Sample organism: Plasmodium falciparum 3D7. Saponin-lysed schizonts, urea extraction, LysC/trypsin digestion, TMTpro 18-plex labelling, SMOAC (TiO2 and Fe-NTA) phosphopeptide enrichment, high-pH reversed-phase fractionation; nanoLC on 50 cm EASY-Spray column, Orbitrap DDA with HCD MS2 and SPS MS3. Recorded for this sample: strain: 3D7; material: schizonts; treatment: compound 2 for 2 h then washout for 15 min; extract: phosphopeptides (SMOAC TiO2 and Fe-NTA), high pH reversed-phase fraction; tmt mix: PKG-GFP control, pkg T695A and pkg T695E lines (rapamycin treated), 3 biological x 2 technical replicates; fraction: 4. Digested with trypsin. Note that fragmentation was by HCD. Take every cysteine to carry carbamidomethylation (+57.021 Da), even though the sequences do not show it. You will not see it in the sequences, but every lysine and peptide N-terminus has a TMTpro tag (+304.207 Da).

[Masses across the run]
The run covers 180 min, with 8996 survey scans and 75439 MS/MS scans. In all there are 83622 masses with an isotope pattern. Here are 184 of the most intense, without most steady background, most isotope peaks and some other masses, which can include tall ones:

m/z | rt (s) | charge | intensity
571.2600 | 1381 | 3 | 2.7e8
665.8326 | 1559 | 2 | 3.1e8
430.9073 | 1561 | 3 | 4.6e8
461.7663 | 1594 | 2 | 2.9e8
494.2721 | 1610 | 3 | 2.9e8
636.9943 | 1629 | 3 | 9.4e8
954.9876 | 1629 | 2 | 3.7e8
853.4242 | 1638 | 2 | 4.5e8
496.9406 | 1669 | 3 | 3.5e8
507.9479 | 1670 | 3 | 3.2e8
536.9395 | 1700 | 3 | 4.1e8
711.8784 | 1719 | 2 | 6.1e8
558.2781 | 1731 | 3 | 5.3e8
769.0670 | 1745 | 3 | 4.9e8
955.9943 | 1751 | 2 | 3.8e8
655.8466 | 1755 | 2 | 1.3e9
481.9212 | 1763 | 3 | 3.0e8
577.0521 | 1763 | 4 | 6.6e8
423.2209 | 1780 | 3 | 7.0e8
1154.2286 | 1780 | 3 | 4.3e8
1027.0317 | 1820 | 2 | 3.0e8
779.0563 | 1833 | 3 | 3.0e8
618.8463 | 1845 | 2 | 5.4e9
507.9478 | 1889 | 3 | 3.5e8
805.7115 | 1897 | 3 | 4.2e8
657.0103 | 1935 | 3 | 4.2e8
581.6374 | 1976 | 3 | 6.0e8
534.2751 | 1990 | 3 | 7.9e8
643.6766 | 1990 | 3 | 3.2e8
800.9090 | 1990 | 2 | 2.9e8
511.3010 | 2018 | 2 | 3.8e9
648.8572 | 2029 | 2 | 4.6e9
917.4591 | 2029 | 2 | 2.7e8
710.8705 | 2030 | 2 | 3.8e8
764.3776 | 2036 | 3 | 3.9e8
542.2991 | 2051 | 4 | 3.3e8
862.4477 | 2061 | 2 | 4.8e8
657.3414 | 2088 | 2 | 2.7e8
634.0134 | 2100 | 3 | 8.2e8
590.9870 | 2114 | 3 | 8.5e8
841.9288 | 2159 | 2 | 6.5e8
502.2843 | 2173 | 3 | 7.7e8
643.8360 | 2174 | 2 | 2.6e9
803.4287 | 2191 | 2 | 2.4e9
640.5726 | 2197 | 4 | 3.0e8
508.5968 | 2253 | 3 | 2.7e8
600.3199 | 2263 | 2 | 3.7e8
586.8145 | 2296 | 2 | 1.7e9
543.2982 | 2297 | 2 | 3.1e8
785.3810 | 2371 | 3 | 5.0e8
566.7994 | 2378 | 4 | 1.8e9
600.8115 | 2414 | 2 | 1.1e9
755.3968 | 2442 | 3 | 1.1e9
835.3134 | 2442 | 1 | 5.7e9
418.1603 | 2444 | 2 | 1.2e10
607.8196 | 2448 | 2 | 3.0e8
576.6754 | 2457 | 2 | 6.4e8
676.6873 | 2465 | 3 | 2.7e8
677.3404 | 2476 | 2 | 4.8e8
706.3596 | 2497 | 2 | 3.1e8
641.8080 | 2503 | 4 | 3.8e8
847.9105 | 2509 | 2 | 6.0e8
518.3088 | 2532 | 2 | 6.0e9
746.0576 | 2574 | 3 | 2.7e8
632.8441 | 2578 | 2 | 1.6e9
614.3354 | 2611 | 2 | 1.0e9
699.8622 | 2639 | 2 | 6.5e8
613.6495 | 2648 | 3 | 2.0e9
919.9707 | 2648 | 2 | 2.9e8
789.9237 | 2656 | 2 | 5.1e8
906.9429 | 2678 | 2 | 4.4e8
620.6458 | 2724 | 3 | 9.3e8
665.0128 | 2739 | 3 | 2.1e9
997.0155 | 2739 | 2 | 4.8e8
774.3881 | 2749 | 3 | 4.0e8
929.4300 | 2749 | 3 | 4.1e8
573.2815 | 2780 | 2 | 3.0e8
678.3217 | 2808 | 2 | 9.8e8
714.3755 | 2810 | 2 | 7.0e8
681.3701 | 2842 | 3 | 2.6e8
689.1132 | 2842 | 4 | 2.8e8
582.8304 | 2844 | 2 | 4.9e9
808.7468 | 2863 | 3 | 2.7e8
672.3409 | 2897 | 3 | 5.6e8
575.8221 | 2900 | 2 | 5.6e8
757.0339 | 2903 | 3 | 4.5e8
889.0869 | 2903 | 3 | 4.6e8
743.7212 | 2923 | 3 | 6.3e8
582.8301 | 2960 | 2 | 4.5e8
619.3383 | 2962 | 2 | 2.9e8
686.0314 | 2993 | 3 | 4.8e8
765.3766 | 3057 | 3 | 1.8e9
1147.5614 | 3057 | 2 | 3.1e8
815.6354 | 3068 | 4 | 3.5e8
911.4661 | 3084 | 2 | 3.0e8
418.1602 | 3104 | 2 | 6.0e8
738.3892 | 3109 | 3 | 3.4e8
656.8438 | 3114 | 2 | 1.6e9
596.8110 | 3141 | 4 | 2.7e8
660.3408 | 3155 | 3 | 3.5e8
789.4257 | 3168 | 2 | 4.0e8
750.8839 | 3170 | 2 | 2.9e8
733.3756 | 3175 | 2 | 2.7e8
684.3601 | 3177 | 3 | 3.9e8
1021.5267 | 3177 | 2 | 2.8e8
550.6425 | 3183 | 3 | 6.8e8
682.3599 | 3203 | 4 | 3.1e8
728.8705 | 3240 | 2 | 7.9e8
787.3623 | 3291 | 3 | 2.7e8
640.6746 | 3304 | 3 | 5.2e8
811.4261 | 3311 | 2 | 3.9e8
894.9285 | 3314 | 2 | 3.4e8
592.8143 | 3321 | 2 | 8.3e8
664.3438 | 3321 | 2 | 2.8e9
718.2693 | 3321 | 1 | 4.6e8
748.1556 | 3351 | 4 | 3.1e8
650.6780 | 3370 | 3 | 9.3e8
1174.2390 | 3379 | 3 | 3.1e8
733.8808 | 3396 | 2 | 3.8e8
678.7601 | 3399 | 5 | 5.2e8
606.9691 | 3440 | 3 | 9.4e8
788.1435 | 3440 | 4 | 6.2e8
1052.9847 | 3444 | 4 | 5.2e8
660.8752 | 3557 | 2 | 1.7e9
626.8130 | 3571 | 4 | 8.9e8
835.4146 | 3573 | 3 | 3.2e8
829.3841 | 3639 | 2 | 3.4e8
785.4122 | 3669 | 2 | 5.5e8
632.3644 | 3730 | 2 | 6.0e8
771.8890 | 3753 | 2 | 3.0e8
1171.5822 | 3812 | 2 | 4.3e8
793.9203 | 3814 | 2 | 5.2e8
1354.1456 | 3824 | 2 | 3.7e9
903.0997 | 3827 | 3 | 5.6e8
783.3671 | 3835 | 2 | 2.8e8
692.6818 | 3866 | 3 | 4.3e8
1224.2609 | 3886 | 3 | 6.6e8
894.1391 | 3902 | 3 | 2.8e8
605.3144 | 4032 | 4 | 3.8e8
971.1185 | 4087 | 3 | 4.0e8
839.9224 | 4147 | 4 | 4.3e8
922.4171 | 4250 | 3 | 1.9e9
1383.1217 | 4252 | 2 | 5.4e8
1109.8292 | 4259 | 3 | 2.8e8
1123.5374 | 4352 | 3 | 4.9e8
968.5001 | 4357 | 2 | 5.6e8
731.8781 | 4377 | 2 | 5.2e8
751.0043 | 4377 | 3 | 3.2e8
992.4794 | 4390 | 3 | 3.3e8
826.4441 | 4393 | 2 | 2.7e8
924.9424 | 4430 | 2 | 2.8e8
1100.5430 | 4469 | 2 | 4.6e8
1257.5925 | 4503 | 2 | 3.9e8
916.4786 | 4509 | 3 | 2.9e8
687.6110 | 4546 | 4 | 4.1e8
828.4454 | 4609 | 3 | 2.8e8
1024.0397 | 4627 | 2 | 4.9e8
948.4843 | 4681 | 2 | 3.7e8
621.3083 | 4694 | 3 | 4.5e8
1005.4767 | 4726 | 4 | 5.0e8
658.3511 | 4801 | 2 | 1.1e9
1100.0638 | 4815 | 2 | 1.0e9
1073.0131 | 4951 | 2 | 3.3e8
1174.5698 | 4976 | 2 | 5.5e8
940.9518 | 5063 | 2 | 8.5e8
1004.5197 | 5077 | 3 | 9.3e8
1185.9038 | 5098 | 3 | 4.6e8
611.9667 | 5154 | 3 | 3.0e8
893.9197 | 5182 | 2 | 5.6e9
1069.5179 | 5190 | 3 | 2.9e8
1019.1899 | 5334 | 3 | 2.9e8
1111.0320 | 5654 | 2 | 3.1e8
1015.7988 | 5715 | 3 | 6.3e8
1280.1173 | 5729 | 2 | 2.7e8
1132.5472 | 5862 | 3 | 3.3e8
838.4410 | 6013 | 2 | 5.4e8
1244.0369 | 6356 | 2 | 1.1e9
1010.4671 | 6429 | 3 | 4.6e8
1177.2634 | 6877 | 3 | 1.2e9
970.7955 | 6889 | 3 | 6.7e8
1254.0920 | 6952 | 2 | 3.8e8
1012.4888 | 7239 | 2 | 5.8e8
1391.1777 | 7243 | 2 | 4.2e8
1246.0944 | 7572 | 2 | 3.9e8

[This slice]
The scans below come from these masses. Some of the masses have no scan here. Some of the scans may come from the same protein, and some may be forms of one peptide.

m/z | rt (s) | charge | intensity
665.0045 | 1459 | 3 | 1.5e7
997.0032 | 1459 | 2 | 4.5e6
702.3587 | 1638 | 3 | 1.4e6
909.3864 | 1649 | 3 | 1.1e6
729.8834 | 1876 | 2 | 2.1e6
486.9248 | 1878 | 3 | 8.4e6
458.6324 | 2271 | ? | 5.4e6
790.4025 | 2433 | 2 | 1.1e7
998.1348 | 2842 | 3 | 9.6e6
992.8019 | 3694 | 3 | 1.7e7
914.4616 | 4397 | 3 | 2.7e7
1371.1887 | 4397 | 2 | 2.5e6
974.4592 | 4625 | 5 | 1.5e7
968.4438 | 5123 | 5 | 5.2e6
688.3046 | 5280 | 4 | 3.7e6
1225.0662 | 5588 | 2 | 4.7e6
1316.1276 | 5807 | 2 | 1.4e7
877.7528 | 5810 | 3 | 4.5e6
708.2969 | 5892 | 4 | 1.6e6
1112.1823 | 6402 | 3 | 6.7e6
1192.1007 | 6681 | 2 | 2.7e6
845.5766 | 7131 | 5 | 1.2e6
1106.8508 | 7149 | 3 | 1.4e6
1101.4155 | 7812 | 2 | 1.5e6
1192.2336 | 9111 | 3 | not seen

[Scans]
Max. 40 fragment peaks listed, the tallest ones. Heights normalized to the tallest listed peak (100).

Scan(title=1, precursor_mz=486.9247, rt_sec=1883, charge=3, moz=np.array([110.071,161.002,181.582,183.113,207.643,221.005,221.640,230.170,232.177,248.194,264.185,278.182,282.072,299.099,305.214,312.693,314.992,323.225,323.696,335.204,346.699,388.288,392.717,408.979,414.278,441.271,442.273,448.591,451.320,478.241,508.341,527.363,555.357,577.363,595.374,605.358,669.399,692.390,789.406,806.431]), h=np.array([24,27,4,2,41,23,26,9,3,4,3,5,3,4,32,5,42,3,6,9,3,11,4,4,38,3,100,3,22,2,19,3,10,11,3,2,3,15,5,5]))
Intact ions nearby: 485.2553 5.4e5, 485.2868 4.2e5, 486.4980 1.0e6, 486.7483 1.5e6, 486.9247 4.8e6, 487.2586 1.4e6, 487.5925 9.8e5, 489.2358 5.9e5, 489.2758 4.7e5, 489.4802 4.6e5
Annotation: 451.320 y1 +K | 508.341 y2 +G | 442.273 b1 +H | 221.640 b1++ | 555.357 b2 +L | 278.182 b2++ | 669.399 b3 +N | 335.204 b3++ | 392.717 b4++ +D | 577.363 y3-H3PO4 | 692.390 y4-H3PO4 | 346.699 y4-H3PO4++ | 806.431 y5-H3PO4 | 414.278 a1 | 527.363 a2 | 110.071 immonium H | 305.214 intact tag
Peptide matches:
  HLNDS[Phospho]GK, 99%

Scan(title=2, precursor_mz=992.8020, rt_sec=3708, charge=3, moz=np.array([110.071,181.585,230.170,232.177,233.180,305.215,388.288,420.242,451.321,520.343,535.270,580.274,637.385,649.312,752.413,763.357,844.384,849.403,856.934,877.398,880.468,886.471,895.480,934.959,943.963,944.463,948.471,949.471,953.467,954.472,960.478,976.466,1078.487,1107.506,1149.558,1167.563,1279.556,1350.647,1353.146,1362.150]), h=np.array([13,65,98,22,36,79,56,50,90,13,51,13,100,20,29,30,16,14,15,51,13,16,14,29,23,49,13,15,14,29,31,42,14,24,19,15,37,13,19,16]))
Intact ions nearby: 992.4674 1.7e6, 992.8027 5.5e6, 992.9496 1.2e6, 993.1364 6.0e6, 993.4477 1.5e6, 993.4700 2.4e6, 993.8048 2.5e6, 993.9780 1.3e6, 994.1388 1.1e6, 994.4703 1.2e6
Annotation: 451.321 y1 +K | 637.385 y3 +GE | 752.413 y4 +D | 420.242 b1 +D | 535.270 b2 +D | 649.312 b3 +N | 763.357 b4 +N | 877.398 b5 +N | 976.466 b6 +V | 1107.506 b7 +M | 1279.556 b9 +GD | 1167.563 y8-H3PO4 | 849.403 a5 | 948.471 a6 | 520.343 internal-KS | 305.215 intact tag | 949.471 a6 isotope
Peptide matches:
  DDNNNVMGDKSS[Phospho]CVDGEK, 65%
  DDNNNVMGDKS[Phospho]SCVDGEK, 30%
The peaks do not settle the modification site.

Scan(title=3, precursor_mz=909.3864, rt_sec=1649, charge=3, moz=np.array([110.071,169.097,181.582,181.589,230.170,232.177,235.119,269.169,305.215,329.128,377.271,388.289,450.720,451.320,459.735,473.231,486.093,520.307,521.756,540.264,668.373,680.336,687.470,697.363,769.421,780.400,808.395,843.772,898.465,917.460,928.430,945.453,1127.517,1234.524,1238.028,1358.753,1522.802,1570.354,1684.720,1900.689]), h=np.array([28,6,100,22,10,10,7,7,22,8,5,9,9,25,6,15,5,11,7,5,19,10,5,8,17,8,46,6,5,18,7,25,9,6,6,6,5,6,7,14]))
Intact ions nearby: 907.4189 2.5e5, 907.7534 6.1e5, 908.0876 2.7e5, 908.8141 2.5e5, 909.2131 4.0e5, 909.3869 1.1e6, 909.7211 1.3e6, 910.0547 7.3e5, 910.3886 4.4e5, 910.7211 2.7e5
Annotation: 451.320 y1 +K | 668.373 y3 +GC | 769.421 y4 +T | 898.465 y5 +E | 520.307 b2 +TN | 680.336 b3 +C | 808.395 b4 +Q | 945.453 b5 +H | 473.231 b5++ | 521.756 b6++ +P | 1127.517 y7-H3PO4 | 928.430 b5-NH3 | 780.400 a4 | 917.460 a5 | 169.097 internal-PA | 235.119 internal-HP | 329.128 internal-PAC | 110.071 immonium H | 305.215 intact tag
Peptide matches:
  TNCQHPACNNS[Phospho]CETGCK, 99%

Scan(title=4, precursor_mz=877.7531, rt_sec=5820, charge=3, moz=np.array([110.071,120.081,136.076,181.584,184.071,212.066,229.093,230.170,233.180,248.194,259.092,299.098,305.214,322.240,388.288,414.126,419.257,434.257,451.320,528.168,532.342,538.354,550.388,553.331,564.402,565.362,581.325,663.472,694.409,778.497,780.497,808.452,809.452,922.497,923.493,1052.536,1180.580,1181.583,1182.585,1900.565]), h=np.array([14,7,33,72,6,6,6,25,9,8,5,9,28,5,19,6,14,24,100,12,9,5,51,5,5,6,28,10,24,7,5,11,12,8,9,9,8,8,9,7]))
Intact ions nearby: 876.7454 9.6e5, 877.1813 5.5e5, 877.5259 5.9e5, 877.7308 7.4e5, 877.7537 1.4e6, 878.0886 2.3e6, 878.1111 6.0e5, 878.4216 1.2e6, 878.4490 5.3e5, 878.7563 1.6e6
Annotation: 451.320 y1 +K | 550.388 y2 +V | 663.472 y3 +I | 778.497 y4 +D | 434.257 b1 +E | 581.325 b2 +F | 694.409 b3 +I | 808.452 b4 +N | 922.497 b5 +N | 1180.580 b7 +EE | 553.331 a2 | 229.093 internal-NN | 259.092 internal-EE | 120.081 immonium F | 136.076 immonium Y | 305.214 intact tag | 923.493 b5 isotope | 1181.583 b7 isotope | 1182.585 b7 2nd isotope
Peptide matches:
  EFINNEEYNS[Phospho]DNDIVK, 75%
  EFINNEEY[Phospho]NSDNDIVK, 25%
The peaks do not settle the modification site.

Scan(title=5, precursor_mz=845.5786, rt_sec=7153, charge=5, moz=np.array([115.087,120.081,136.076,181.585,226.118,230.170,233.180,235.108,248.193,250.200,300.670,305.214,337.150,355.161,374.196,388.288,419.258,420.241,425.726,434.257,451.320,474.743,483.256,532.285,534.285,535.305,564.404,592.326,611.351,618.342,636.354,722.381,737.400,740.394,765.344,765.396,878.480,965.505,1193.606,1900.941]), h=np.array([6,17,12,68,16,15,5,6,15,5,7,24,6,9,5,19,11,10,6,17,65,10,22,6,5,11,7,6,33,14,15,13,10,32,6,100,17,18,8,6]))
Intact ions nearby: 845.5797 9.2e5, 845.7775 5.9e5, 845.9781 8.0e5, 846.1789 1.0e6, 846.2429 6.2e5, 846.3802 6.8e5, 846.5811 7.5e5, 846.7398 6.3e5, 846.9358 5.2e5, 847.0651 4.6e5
Annotation: none
Peptide matches: none found

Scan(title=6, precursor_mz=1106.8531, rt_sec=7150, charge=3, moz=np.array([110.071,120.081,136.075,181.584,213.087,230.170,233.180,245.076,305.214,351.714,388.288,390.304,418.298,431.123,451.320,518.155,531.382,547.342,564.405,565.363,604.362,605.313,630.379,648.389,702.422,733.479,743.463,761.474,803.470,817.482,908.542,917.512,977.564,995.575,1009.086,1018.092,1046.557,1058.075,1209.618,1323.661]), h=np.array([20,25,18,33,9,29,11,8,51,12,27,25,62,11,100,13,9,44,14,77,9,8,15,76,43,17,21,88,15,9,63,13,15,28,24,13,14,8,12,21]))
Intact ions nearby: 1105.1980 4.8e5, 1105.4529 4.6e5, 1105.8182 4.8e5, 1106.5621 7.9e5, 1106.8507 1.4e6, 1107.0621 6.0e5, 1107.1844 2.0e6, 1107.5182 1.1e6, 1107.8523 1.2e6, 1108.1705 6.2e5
Annotation: 451.320 y1 +K | 565.363 y2 +N | 702.422 y3 +H | 351.714 y3++ | 803.470 y4 +T | 917.512 y5 +N | 1046.557 y6 +E | 1209.618 y7 +Y | 605.313 y7++ | 1323.661 y8 +N | 418.298 b1 +I | 547.342 b2 +E | 648.389 b3 +T | 761.474 b4 +I | 908.542 b5 +F | 995.575 b6 +S | 630.379 b3-H2O | 743.463 b4-H2O | 977.564 b6-H2O | 390.304 a1 | 733.479 a4 | 245.076 internal-DE | 110.071 immonium H | 120.081 immonium F | 136.075 immonium Y | 305.214 intact tag
Peptide matches:
  IETIFSMS[Phospho]DDEETINYENTHNK, 75%
  IETIFSMSDDEET[Phospho]INYENTHNK, 20%
The peaks do not settle the modification site.

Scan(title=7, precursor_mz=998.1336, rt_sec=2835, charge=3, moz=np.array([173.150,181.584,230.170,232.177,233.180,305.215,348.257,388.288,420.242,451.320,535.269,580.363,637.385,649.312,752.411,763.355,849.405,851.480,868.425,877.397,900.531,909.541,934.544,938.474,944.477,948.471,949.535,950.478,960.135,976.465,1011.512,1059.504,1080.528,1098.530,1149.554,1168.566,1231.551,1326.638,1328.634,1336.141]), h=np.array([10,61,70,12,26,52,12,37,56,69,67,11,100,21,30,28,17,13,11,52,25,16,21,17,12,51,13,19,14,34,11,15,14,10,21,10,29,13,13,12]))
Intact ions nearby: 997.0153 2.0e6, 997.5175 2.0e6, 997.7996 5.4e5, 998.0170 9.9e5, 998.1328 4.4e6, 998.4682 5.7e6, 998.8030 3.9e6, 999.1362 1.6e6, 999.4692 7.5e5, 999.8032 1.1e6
Annotation: 451.320 y1 +K | 580.363 y2 +E | 637.385 y3 +G | 752.411 y4 +D | 851.480 y5 +V | 1011.512 y6 +C | 420.242 b1 +D | 535.269 b2 +D | 649.312 b3 +N | 763.355 b4 +N | 877.397 b5 +N | 976.465 b6 +V | 1080.528 y7-H3PO4 | 1059.504 b7-CH4SO | 1231.551 b9-CH4SO | 849.405 a5 | 948.471 a6 | 305.215 intact tag
Peptide matches:
  DDNNNVM[Oxidation]GDKSS[Phospho]CVDGEK, 65%
  DDNNNVM[Oxidation]GDKS[Phospho]SCVDGEK, 35%
The peaks do not settle the modification site.

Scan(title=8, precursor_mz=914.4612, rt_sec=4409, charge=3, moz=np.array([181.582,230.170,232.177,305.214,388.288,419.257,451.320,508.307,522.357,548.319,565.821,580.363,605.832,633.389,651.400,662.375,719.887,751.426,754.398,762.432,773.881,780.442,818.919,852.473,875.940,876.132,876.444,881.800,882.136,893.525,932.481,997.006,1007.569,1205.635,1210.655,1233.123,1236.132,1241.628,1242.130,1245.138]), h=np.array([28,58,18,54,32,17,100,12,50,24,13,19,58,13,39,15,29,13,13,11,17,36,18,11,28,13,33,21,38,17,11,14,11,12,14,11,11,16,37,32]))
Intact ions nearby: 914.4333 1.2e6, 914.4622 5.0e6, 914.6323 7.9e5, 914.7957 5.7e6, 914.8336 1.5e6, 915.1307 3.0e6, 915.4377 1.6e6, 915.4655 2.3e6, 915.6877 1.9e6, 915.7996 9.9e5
Annotation: 451.320 y1 +K | 522.357 y2 +A | 651.400 y3 +E | 780.442 y4 +E | 893.525 y5 +L | 1007.569 y6 +N | 419.257 b1 +N | 548.319 b4++ +KED | 1210.655 b5 +D | 605.832 b5++ | 662.375 b6++ +L | 719.887 b7++ +D | 633.389 y3-H2O | 762.432 y4-H2O | 1205.635 y8-H3PO4 | 754.398 b8-H3PO4++ | 818.919 b9-H3PO4++ | 875.940 b10-H3PO4++ | 932.481 b11-H3PO4++ | 997.006 b12-H3PO4++ | 881.800 p-H3PO4+++ | 305.214 intact tag | 876.444 b10-H3PO4++ isotope | 882.136 p-H3PO4+++ isotope
Peptide matches:
  NKEDDLDS[Phospho]ENLEEAK, 99%

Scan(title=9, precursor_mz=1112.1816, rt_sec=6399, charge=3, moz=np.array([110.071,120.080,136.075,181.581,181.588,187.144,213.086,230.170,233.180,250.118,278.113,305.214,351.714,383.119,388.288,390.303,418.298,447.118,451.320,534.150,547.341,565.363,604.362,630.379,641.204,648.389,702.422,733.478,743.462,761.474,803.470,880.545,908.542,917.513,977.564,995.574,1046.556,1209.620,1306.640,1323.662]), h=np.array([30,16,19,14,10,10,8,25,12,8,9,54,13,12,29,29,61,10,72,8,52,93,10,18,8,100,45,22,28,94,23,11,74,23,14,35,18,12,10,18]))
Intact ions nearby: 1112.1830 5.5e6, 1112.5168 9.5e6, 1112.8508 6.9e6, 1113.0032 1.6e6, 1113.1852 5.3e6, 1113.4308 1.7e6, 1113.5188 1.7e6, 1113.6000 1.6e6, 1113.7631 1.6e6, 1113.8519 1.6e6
Annotation: 451.320 y1 +K | 565.363 y2 +N | 702.422 y3 +H | 351.714 y3++ | 803.470 y4 +T | 917.513 y5 +N | 1046.556 y6 +E | 1209.620 y7 +Y | 1323.662 y8 +N | 418.298 b1 +I | 547.341 b2 +E | 648.389 b3 +T | 761.474 b4 +I | 908.542 b5 +F | 995.574 b6 +S | 1306.640 y8-NH3 | 630.379 b3-H2O | 743.462 b4-H2O | 977.564 b6-H2O | 390.303 a1 | 733.478 a4 | 880.545 a5 | 250.118 internal-NY-CO | 278.113 internal-NY | 110.071 immonium H | 120.080 immonium F | 136.075 immonium Y | 305.214 intact tag
Peptide matches:
  IETIFSM[Oxidation]S[Phospho]DDEETINYENTHNK, 80%
  IETIFSM[Oxidation]SDDEET[Phospho]INYENTHNK, 20%
The peaks do not settle the modification site.

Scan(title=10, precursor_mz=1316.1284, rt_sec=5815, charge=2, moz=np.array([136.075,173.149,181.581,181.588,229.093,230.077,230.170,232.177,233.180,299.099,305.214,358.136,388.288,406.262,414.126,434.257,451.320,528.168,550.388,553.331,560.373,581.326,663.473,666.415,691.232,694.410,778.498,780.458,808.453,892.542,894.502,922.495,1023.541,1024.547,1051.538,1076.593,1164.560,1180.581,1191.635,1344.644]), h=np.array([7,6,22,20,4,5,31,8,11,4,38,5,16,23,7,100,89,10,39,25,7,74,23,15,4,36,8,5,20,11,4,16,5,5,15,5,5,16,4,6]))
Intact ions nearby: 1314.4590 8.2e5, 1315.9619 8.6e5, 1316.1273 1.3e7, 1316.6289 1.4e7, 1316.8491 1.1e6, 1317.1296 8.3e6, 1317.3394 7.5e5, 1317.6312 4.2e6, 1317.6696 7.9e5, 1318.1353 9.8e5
Annotation: 451.320 y1 +K | 550.388 y2 +V | 663.473 y3 +I | 778.498 y4 +D | 892.542 y5 +N | 434.257 b1 +E | 581.326 b2 +F | 694.410 b3 +I | 808.453 b4 +N | 922.495 b5 +N | 1051.538 b6 +E | 1180.581 b7 +E | 1076.593 y7-H3PO4 | 406.262 a1 | 553.331 a2 | 666.415 a3 | 780.458 a4 | 894.502 a5 | 1023.541 a6 | 229.093 internal-NN | 230.077 internal-DN | 358.136 internal-NNE | 136.075 immonium Y | 305.214 intact tag | 1024.547 a6 isotope
Peptide matches:
  EFINNEEYNS[Phospho]DNDIVK, 95%
  EFINNEEY[Phospho]NSDNDIVK, 5%
The peaks do not settle the modification site.

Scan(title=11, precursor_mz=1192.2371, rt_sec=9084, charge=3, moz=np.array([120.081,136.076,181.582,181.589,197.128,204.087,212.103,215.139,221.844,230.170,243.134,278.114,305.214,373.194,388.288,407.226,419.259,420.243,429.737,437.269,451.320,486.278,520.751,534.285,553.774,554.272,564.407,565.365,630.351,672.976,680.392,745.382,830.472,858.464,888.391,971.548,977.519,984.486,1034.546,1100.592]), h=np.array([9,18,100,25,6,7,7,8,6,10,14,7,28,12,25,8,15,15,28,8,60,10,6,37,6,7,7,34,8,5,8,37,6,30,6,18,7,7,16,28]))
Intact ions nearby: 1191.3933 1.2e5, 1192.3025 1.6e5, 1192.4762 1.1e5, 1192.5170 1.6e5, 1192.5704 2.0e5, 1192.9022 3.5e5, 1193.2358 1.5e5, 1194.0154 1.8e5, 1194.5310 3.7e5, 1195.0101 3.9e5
Annotation: none
Peptide matches: no reliable match

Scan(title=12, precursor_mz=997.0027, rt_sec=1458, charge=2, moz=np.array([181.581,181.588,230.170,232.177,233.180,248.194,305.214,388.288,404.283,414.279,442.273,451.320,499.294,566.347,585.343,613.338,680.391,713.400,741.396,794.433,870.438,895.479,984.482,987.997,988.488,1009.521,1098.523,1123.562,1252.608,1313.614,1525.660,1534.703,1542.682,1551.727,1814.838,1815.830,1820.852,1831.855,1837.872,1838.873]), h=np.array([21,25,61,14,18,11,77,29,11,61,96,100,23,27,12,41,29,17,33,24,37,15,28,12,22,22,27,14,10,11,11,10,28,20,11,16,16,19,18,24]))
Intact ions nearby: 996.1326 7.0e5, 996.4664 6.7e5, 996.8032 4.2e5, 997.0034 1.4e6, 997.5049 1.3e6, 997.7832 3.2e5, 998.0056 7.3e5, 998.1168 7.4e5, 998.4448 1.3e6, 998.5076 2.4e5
Annotation: 451.320 y1 +K | 566.347 y2 +D | 680.391 y3 +N | 794.433 y4 +N | 895.479 y5 +T | 1009.521 y6 +N | 1123.562 y7 +N | 1252.608 y8 +E | 1551.727 y11 +GNQ | 442.273 b1 +H | 499.294 b2 +G | 613.338 b3 +N | 741.396 b4 +Q | 870.438 b5 +E | 984.482 b6 +N | 1098.523 b7 +N | 1313.614 b9 +TN | 1542.682 b11 +ND | 1534.703 y11-NH3 | 1525.660 b11-NH3 | 414.279 a1 | 585.343 a3 | 713.400 a4 | 987.997 p-H2O++ | 988.488 p-NH3++ | 305.214 intact tag
Peptide matches:
  HGNQENNTNNDK, 99%

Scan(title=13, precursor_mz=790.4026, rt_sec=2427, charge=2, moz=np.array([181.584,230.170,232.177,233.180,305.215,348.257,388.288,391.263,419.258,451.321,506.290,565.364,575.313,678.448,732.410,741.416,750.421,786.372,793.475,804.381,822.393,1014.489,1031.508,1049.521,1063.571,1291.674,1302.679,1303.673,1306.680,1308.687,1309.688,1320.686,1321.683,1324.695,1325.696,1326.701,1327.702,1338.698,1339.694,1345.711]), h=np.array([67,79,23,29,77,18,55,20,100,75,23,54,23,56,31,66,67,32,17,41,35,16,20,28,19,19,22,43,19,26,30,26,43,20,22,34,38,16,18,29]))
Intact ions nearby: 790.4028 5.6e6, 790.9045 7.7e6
Annotation: 451.321 y1 +K | 565.364 y2 +N | 678.448 y3 +L | 793.475 y4 +D | 419.258 b1 +N | 506.290 b2 +S | 1063.571 y7-H3PO4 | 575.313 b3-H3PO4 | 804.381 b5-H3PO4 | 1031.508 b7-H3PO4 | 391.263 a1 | 741.416 p-H3PO4++ | 305.215 intact tag
Peptide matches:
  NSS[Phospho]NDLNK, 98%

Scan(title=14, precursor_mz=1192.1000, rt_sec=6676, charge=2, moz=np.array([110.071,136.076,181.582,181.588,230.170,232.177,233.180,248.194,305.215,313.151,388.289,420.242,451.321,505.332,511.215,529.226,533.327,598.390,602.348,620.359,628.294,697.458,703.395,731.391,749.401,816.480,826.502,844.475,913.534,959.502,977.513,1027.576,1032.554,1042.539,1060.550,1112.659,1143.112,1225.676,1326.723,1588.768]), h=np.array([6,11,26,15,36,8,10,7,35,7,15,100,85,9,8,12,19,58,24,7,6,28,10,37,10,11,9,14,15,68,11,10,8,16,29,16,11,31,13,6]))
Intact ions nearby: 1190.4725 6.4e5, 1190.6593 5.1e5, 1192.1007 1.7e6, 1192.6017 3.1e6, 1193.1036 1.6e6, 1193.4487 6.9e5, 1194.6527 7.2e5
Annotation: 451.321 y1 +K | 598.390 y2 +F | 697.458 y3 +V | 826.502 y4 +E | 913.534 y5 +S | 1027.576 y6 +N | 1225.676 y8 +PT | 1326.723 y9 +T | 420.242 b1 +D | 533.327 b2 +I | 602.348 b3-H3PO4 | 731.391 b4-H3PO4 | 844.475 b5-H3PO4 | 959.502 b6-H3PO4 | 1060.550 b7-H3PO4 | 1588.768 b12-H3PO4 | 505.332 a2 | 1143.112 p-H3PO4++ | 313.151 internal-PTN | 529.226 internal-PTNSE | 628.294 internal-PTNSEV | 305.215 intact tag
Peptide matches:
  DIS[Phospho]ELDTPTNSEVFK, 75%
  DISELDT[Phospho]PTNSEVFK, 25%
The peaks do not settle the modification site.

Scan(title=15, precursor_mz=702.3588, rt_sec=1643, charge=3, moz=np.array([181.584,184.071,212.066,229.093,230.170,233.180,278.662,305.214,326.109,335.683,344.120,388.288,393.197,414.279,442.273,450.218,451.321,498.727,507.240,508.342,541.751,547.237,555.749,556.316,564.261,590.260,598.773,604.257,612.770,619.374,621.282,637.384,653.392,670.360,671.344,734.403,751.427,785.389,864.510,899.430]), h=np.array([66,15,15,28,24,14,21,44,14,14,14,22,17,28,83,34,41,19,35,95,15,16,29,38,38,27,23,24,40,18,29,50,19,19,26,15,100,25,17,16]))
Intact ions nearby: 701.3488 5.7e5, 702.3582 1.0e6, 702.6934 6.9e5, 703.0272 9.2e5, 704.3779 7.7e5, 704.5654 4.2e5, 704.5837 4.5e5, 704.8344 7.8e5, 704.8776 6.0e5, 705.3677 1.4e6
Annotation: 451.321 y1 +K | 508.342 y2 +G | 637.384 y3 +E | 751.427 y4 +N | 864.510 y5 +I | 442.273 b1 +H | 556.316 b2 +N | 278.662 b2++ | 670.360 b3 +N | 335.683 b3++ | 785.389 b4 +N[Deamidated] | 393.197 b4++ | 899.430 b5 +N | 450.218 b5++ | 507.240 b6++ +N | 564.261 b7++ +N | 621.282 b8++ +N | 619.374 y3-H2O | 734.403 y4-NH3 | 498.727 b6-NH3++ | 555.749 b7-NH3++ | 612.770 b8-NH3++ | 414.279 a1 | 229.093 internal-NN | 344.120 internal-NNN[Deamidated] | 305.214 intact tag
Peptide matches:
  HNNN[Deamidated]NNNNINEGK, 90%
  HNN[Deamidated]NNNNNINEGK, 10%
The peaks do not settle the modification site.

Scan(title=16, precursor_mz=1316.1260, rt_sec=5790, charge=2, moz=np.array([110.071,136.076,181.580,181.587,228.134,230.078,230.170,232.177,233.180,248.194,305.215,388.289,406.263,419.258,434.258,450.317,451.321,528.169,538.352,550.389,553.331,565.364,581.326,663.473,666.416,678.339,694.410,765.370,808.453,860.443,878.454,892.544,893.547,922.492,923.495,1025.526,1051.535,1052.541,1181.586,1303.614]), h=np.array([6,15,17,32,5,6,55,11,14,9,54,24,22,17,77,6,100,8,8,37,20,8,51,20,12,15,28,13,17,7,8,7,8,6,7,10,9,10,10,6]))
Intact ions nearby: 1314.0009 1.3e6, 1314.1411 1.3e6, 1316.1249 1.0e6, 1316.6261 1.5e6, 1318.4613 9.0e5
The same precursor as scan 10 and at about the same time. The peaks in common include scan 10's b3, b4, b5, b6, y1, y2, y3 and y5.
Annotation: 451.321 y1 +K | 550.389 y2 +V | 663.473 y3 +I | 892.544 y5 +ND | 434.258 b1 +E | 581.326 b2 +F | 694.410 b3 +I | 808.453 b4 +N | 922.492 b5 +N | 1051.535 b6 +E | 406.263 a1 | 553.331 a2 | 666.416 a3 | 228.134 internal-IN | 230.078 internal-DN | 136.076 immonium Y | 305.215 intact tag | 893.547 y5 isotope | 923.495 b5 isotope | 1052.541 b6 isotope
Peptide matches:
  EFINNEEYNS[Phospho]DNDIVK, 65%
  EFINNEEY[Phospho]NSDNDIVK, 30%
The peaks do not settle the modification site.

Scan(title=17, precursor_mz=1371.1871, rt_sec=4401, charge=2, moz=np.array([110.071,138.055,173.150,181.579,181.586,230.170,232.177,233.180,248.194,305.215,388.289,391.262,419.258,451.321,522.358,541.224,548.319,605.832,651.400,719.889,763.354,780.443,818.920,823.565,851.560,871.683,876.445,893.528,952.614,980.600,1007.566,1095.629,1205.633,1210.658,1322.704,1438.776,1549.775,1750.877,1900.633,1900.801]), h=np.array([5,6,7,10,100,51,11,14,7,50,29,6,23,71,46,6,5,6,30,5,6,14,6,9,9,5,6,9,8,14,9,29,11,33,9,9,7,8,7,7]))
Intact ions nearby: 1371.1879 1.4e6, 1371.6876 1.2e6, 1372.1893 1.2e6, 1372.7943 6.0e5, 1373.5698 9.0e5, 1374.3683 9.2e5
Same neutral mass as scan 8, at another charge and at about the same time. The peaks in common include that scan's b5, b7++, y1, y2, y3, y4, y5 and y6.
Annotation: 451.321 y1 +K | 522.358 y2 +A | 651.400 y3 +E | 780.443 y4 +E | 893.528 y5 +L | 1007.566 y6 +N | 419.258 b1 +N | 851.560 b2 +K | 980.600 b3 +E | 1095.629 b4 +D | 1210.658 b5 +D | 1438.776 b7 +LD | 719.889 b7++ | 1205.633 y8-H3PO4 | 818.920 b9-H3PO4++ | 1750.877 b10-H3PO4 | 391.262 a1 | 823.565 a2 | 952.614 a3 | 305.215 intact tag
Peptide matches:
  NKEDDLDS[Phospho]ENLEEAK, 99%

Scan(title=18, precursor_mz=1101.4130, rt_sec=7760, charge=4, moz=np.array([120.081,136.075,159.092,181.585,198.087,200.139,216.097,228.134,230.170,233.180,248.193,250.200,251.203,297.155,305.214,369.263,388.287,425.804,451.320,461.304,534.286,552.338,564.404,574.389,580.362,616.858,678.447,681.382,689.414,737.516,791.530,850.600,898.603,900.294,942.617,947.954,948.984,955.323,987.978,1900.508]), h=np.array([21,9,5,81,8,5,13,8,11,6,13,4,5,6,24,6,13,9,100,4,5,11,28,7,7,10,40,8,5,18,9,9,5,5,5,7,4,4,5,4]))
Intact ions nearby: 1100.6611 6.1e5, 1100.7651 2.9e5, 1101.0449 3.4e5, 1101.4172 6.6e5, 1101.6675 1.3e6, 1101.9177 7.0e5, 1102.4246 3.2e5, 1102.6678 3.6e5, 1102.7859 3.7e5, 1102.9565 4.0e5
Annotation: none
Peptide matches: no reliable match

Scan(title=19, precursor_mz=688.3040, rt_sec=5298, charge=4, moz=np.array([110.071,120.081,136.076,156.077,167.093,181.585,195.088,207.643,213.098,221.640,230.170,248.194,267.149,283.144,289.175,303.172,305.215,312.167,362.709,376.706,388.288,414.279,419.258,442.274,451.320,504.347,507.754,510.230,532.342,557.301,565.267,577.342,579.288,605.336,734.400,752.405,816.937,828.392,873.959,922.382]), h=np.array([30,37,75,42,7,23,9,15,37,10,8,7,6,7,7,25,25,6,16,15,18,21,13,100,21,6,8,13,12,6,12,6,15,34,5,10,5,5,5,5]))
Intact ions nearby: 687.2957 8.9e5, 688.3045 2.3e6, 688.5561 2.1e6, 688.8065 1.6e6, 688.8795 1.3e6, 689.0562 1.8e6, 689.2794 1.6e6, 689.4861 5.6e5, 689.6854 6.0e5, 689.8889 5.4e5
Annotation: 156.077 y1 +H | 213.098 y2 +G | 312.167 y3 +V | 442.274 b1 +H | 221.640 b1++ | 605.336 b2 +Y | 303.172 b2++ | 752.405 b3 +F | 376.706 b3++ | 507.754 b5++ +FD | 565.267 b6++ +D | 816.937 b8++ +AK | 873.959 b9++ +N | 195.088 y2-H2O | 579.288 y6-H3PO4 | 734.400 b3-H2O | 414.279 a1 | 577.342 a2 | 504.347 internal-AK | 110.071 immonium H | 120.081 immonium F | 136.076 immonium Y | 305.215 intact tag
Peptide matches:
  HYFFDDAKNS[Phospho]CPS[Phospho]TVGH, 80%
  HYFFDDAKNS[Phospho]CPST[Phospho]VGH, 20%
The peaks do not settle the modification site.

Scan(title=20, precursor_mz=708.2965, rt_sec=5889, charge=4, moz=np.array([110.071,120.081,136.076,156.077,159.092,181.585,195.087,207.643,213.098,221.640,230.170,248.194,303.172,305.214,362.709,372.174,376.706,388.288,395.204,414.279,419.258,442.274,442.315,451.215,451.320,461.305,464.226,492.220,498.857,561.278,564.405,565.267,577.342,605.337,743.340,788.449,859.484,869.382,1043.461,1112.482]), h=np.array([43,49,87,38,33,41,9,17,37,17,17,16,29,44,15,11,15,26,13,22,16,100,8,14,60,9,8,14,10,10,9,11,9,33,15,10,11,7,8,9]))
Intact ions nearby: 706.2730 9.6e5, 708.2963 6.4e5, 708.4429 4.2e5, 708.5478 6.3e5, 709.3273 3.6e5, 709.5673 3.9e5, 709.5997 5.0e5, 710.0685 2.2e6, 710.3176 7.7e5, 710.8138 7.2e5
Annotation: 156.077 y1 +H | 213.098 y2 +G | 442.274 b1 +H | 221.640 b1++ | 605.337 b2 +Y | 303.172 b2++ | 376.706 b3++ +F | 565.267 b6++ +FDD | 195.087 y2-H2O | 395.204 y4-H3PO4 | 414.279 a1 | 577.342 a2 | 110.071 immonium H | 120.081 immonium F | 136.076 immonium Y | 305.214 intact tag
Peptide matches:
  HYFFDDAKNS[Phospho]CPS[Phospho]T[Phospho]VGH, 65%
  another sequence or form, 35%

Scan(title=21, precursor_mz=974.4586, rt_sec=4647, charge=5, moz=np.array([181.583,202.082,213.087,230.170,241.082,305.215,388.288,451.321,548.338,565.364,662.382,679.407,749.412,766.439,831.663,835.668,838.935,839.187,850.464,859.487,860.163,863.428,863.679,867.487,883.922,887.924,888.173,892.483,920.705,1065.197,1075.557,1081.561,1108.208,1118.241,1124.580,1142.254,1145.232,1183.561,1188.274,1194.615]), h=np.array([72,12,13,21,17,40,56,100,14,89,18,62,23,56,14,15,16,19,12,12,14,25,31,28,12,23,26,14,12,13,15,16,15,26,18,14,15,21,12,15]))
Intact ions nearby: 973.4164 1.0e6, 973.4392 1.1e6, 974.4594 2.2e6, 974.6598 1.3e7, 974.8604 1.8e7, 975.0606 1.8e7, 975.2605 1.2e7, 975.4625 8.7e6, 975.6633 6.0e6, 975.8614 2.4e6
Annotation: none
Peptide matches: unknown

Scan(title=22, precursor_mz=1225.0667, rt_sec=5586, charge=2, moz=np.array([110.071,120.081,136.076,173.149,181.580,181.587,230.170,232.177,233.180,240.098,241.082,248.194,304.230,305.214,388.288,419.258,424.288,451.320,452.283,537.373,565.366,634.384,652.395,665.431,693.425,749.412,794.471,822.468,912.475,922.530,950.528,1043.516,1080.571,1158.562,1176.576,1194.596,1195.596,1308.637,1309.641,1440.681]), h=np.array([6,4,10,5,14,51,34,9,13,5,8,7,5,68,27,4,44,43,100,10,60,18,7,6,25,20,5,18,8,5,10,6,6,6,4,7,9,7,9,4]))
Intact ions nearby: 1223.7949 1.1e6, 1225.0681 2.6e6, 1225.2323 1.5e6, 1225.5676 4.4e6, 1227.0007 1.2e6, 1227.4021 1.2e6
Annotation: 451.320 y1 +K | 452.283 b1 +F | 565.366 b2 +I | 693.425 b3 +Q | 822.468 b4 +E | 950.528 b5 +Q | 1194.596 b7 +ED | 1308.637 b8 +N | 634.384 y3-H3PO4 | 749.412 y4-H3PO4 | 912.475 y5-H3PO4 | 1043.516 y6-H3PO4 | 1176.576 b7-H2O | 424.288 a1 | 537.373 a2 | 665.431 a3 | 794.471 a4 | 922.530 a5 | 120.081 immonium F | 136.076 immonium Y | 305.214 intact tag | 1195.596 b7 isotope | 1309.641 b8 isotope
Peptide matches:
  FIQEQEDNMYDS[Phospho]NK, 99%

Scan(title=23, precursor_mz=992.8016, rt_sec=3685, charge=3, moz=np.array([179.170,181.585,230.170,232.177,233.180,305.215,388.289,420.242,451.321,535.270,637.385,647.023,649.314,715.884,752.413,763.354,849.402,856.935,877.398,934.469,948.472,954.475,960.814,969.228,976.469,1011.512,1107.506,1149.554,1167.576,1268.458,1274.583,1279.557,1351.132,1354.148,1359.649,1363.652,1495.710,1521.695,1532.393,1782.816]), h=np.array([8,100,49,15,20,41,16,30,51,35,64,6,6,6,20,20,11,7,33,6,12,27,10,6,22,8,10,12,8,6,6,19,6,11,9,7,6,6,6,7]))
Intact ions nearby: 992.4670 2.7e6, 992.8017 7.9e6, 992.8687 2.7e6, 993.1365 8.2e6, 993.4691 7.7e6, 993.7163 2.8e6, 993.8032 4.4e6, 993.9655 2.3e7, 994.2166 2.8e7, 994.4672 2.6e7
Annotation: 451.321 y1 +K | 637.385 y3 +GE | 752.413 y4 +D | 1011.512 y6 +CV | 420.242 b1 +D | 535.270 b2 +D | 649.314 b3 +N | 763.354 b4 +N | 877.398 b5 +N | 976.469 b6 +V | 1107.506 b7 +M | 1279.557 b9 +GD | 1167.576 y8-H3PO4 | 934.469 b12-H3PO4++ | 849.402 a5 | 948.472 a6 | 305.215 intact tag
Peptide matches:
  DDNNNVMGDKSS[Phospho]CVDGEK, 70%
  DDNNNVMGDKS[Phospho]SCVDGEK, 30%
The peaks do not settle the modification site.

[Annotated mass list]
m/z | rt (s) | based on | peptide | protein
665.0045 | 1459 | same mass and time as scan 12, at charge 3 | HGNQENNTNNDK | Uncharacterized protein (Q8IIU9)
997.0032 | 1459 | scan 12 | HGNQENNTNNDK | Uncharacterized protein (Q8IIU9)
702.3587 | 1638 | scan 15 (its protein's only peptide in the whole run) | HNNN[Deamidated]NNNNINEGK (site uncertain) | Uncharacterized protein (Q8IIM4) (rests on one peptide)
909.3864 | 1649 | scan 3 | TNCQHPACNNS[Phospho]CETGCK | Anaphase-promoting complex subunit 1, putative (Q8IBH6)
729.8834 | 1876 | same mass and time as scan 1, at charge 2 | HLNDS[Phospho]GK | Anaphase-promoting complex subunit 1, putative (Q8IBH6)
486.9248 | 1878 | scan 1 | HLNDS[Phospho]GK | Anaphase-promoting complex subunit 1, putative (Q8IBH6)
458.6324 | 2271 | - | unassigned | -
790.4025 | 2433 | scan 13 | NSS[Phospho]NDLNK | Anaphase-promoting complex subunit 1, putative (Q8IBH6)
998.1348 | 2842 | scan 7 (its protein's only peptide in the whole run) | DDNNNVM[Oxidation]GDKSS[Phospho]CVDGEK (site uncertain) | Uncharacterized protein (Q8IIM4) (rests on one peptide)
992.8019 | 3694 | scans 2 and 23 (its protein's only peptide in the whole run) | DDNNNVMGDKSS[Phospho]CVDGEK (site uncertain) | Uncharacterized protein (Q8IIM4) (rests on one peptide)
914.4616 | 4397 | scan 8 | NKEDDLDS[Phospho]ENLEEAK | Uncharacterized protein (A0A5K1K9F6)
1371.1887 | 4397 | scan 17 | NKEDDLDS[Phospho]ENLEEAK | Uncharacterized protein (A0A5K1K9F6)
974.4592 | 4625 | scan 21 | unassigned | -
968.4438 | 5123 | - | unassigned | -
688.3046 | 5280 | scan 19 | HYFFDDAKNS[Phospho]CPS[Phospho]TVGH (site uncertain) | Uncharacterized protein (Q8IIU9)
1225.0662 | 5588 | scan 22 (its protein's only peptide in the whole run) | FIQEQEDNMYDS[Phospho]NK | Uncharacterized protein (Q8I332) (rests on one peptide)
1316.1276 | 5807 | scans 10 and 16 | EFINNEEYNS[Phospho]DNDIVK (site uncertain) | Uncharacterized protein (A0A5K1K9F6)
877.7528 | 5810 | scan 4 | EFINNEEYNS[Phospho]DNDIVK (site uncertain) | Uncharacterized protein (A0A5K1K9F6)
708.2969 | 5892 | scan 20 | HYFFDDAKNS[Phospho]CPS[Phospho]T[Phospho]VGH (uncertain) | Uncharacterized protein (Q8IIU9), if the peptide is right
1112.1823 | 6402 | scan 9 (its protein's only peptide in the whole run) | IETIFSM[Oxidation]S[Phospho]DDEETINYENTHNK (site uncertain) | Nuclear speckle splicing regulatory protein 1 N-terminal domain-containing protein (A0A5K1K8X0) (rests on one peptide)
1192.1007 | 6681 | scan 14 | DIS[Phospho]ELDTPTNSEVFK (site uncertain) | Uncharacterized protein (A0A5K1K9F6)
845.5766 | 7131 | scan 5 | unassigned | -
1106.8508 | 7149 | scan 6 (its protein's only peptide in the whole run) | IETIFSMS[Phospho]DDEETINYENTHNK (site uncertain) | Nuclear speckle splicing regulatory protein 1 N-terminal domain-containing protein (A0A5K1K8X0) (rests on one peptide)
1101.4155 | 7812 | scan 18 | unassigned | -
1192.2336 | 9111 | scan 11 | unassigned | -

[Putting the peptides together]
- Scans 1, 3 and 13: 3 peptides of Anaphase-promoting complex subunit 1, putative (PF3D7_0728100, Q8IBH6). These scans cover residues 3724-3740, 4071-4077 and 4584-4591 of its 5561 residues.
- Scans 2, 7, 15 and 23: 2 peptides of Uncharacterized protein (PF3D7_1113800, Q8IIM4). These scans cover residues 18-35 and 122-134 of its 702 residues.
- Scans 4, 8, 10, 14, 16 and 17: 3 peptides of Uncharacterized protein (PF3D7_1345400, A0A5K1K9F6). These scans cover residues 1133-1147, 1214-1229 and 1452-1466 of its 1474 residues.
- Scans 12 and 19: 2 peptides of Uncharacterized protein (PF3D7_1105300, Q8IIU9). These scans cover residues 156-167 and 714-730 of its 730 residues. Scan 20 may belong here too.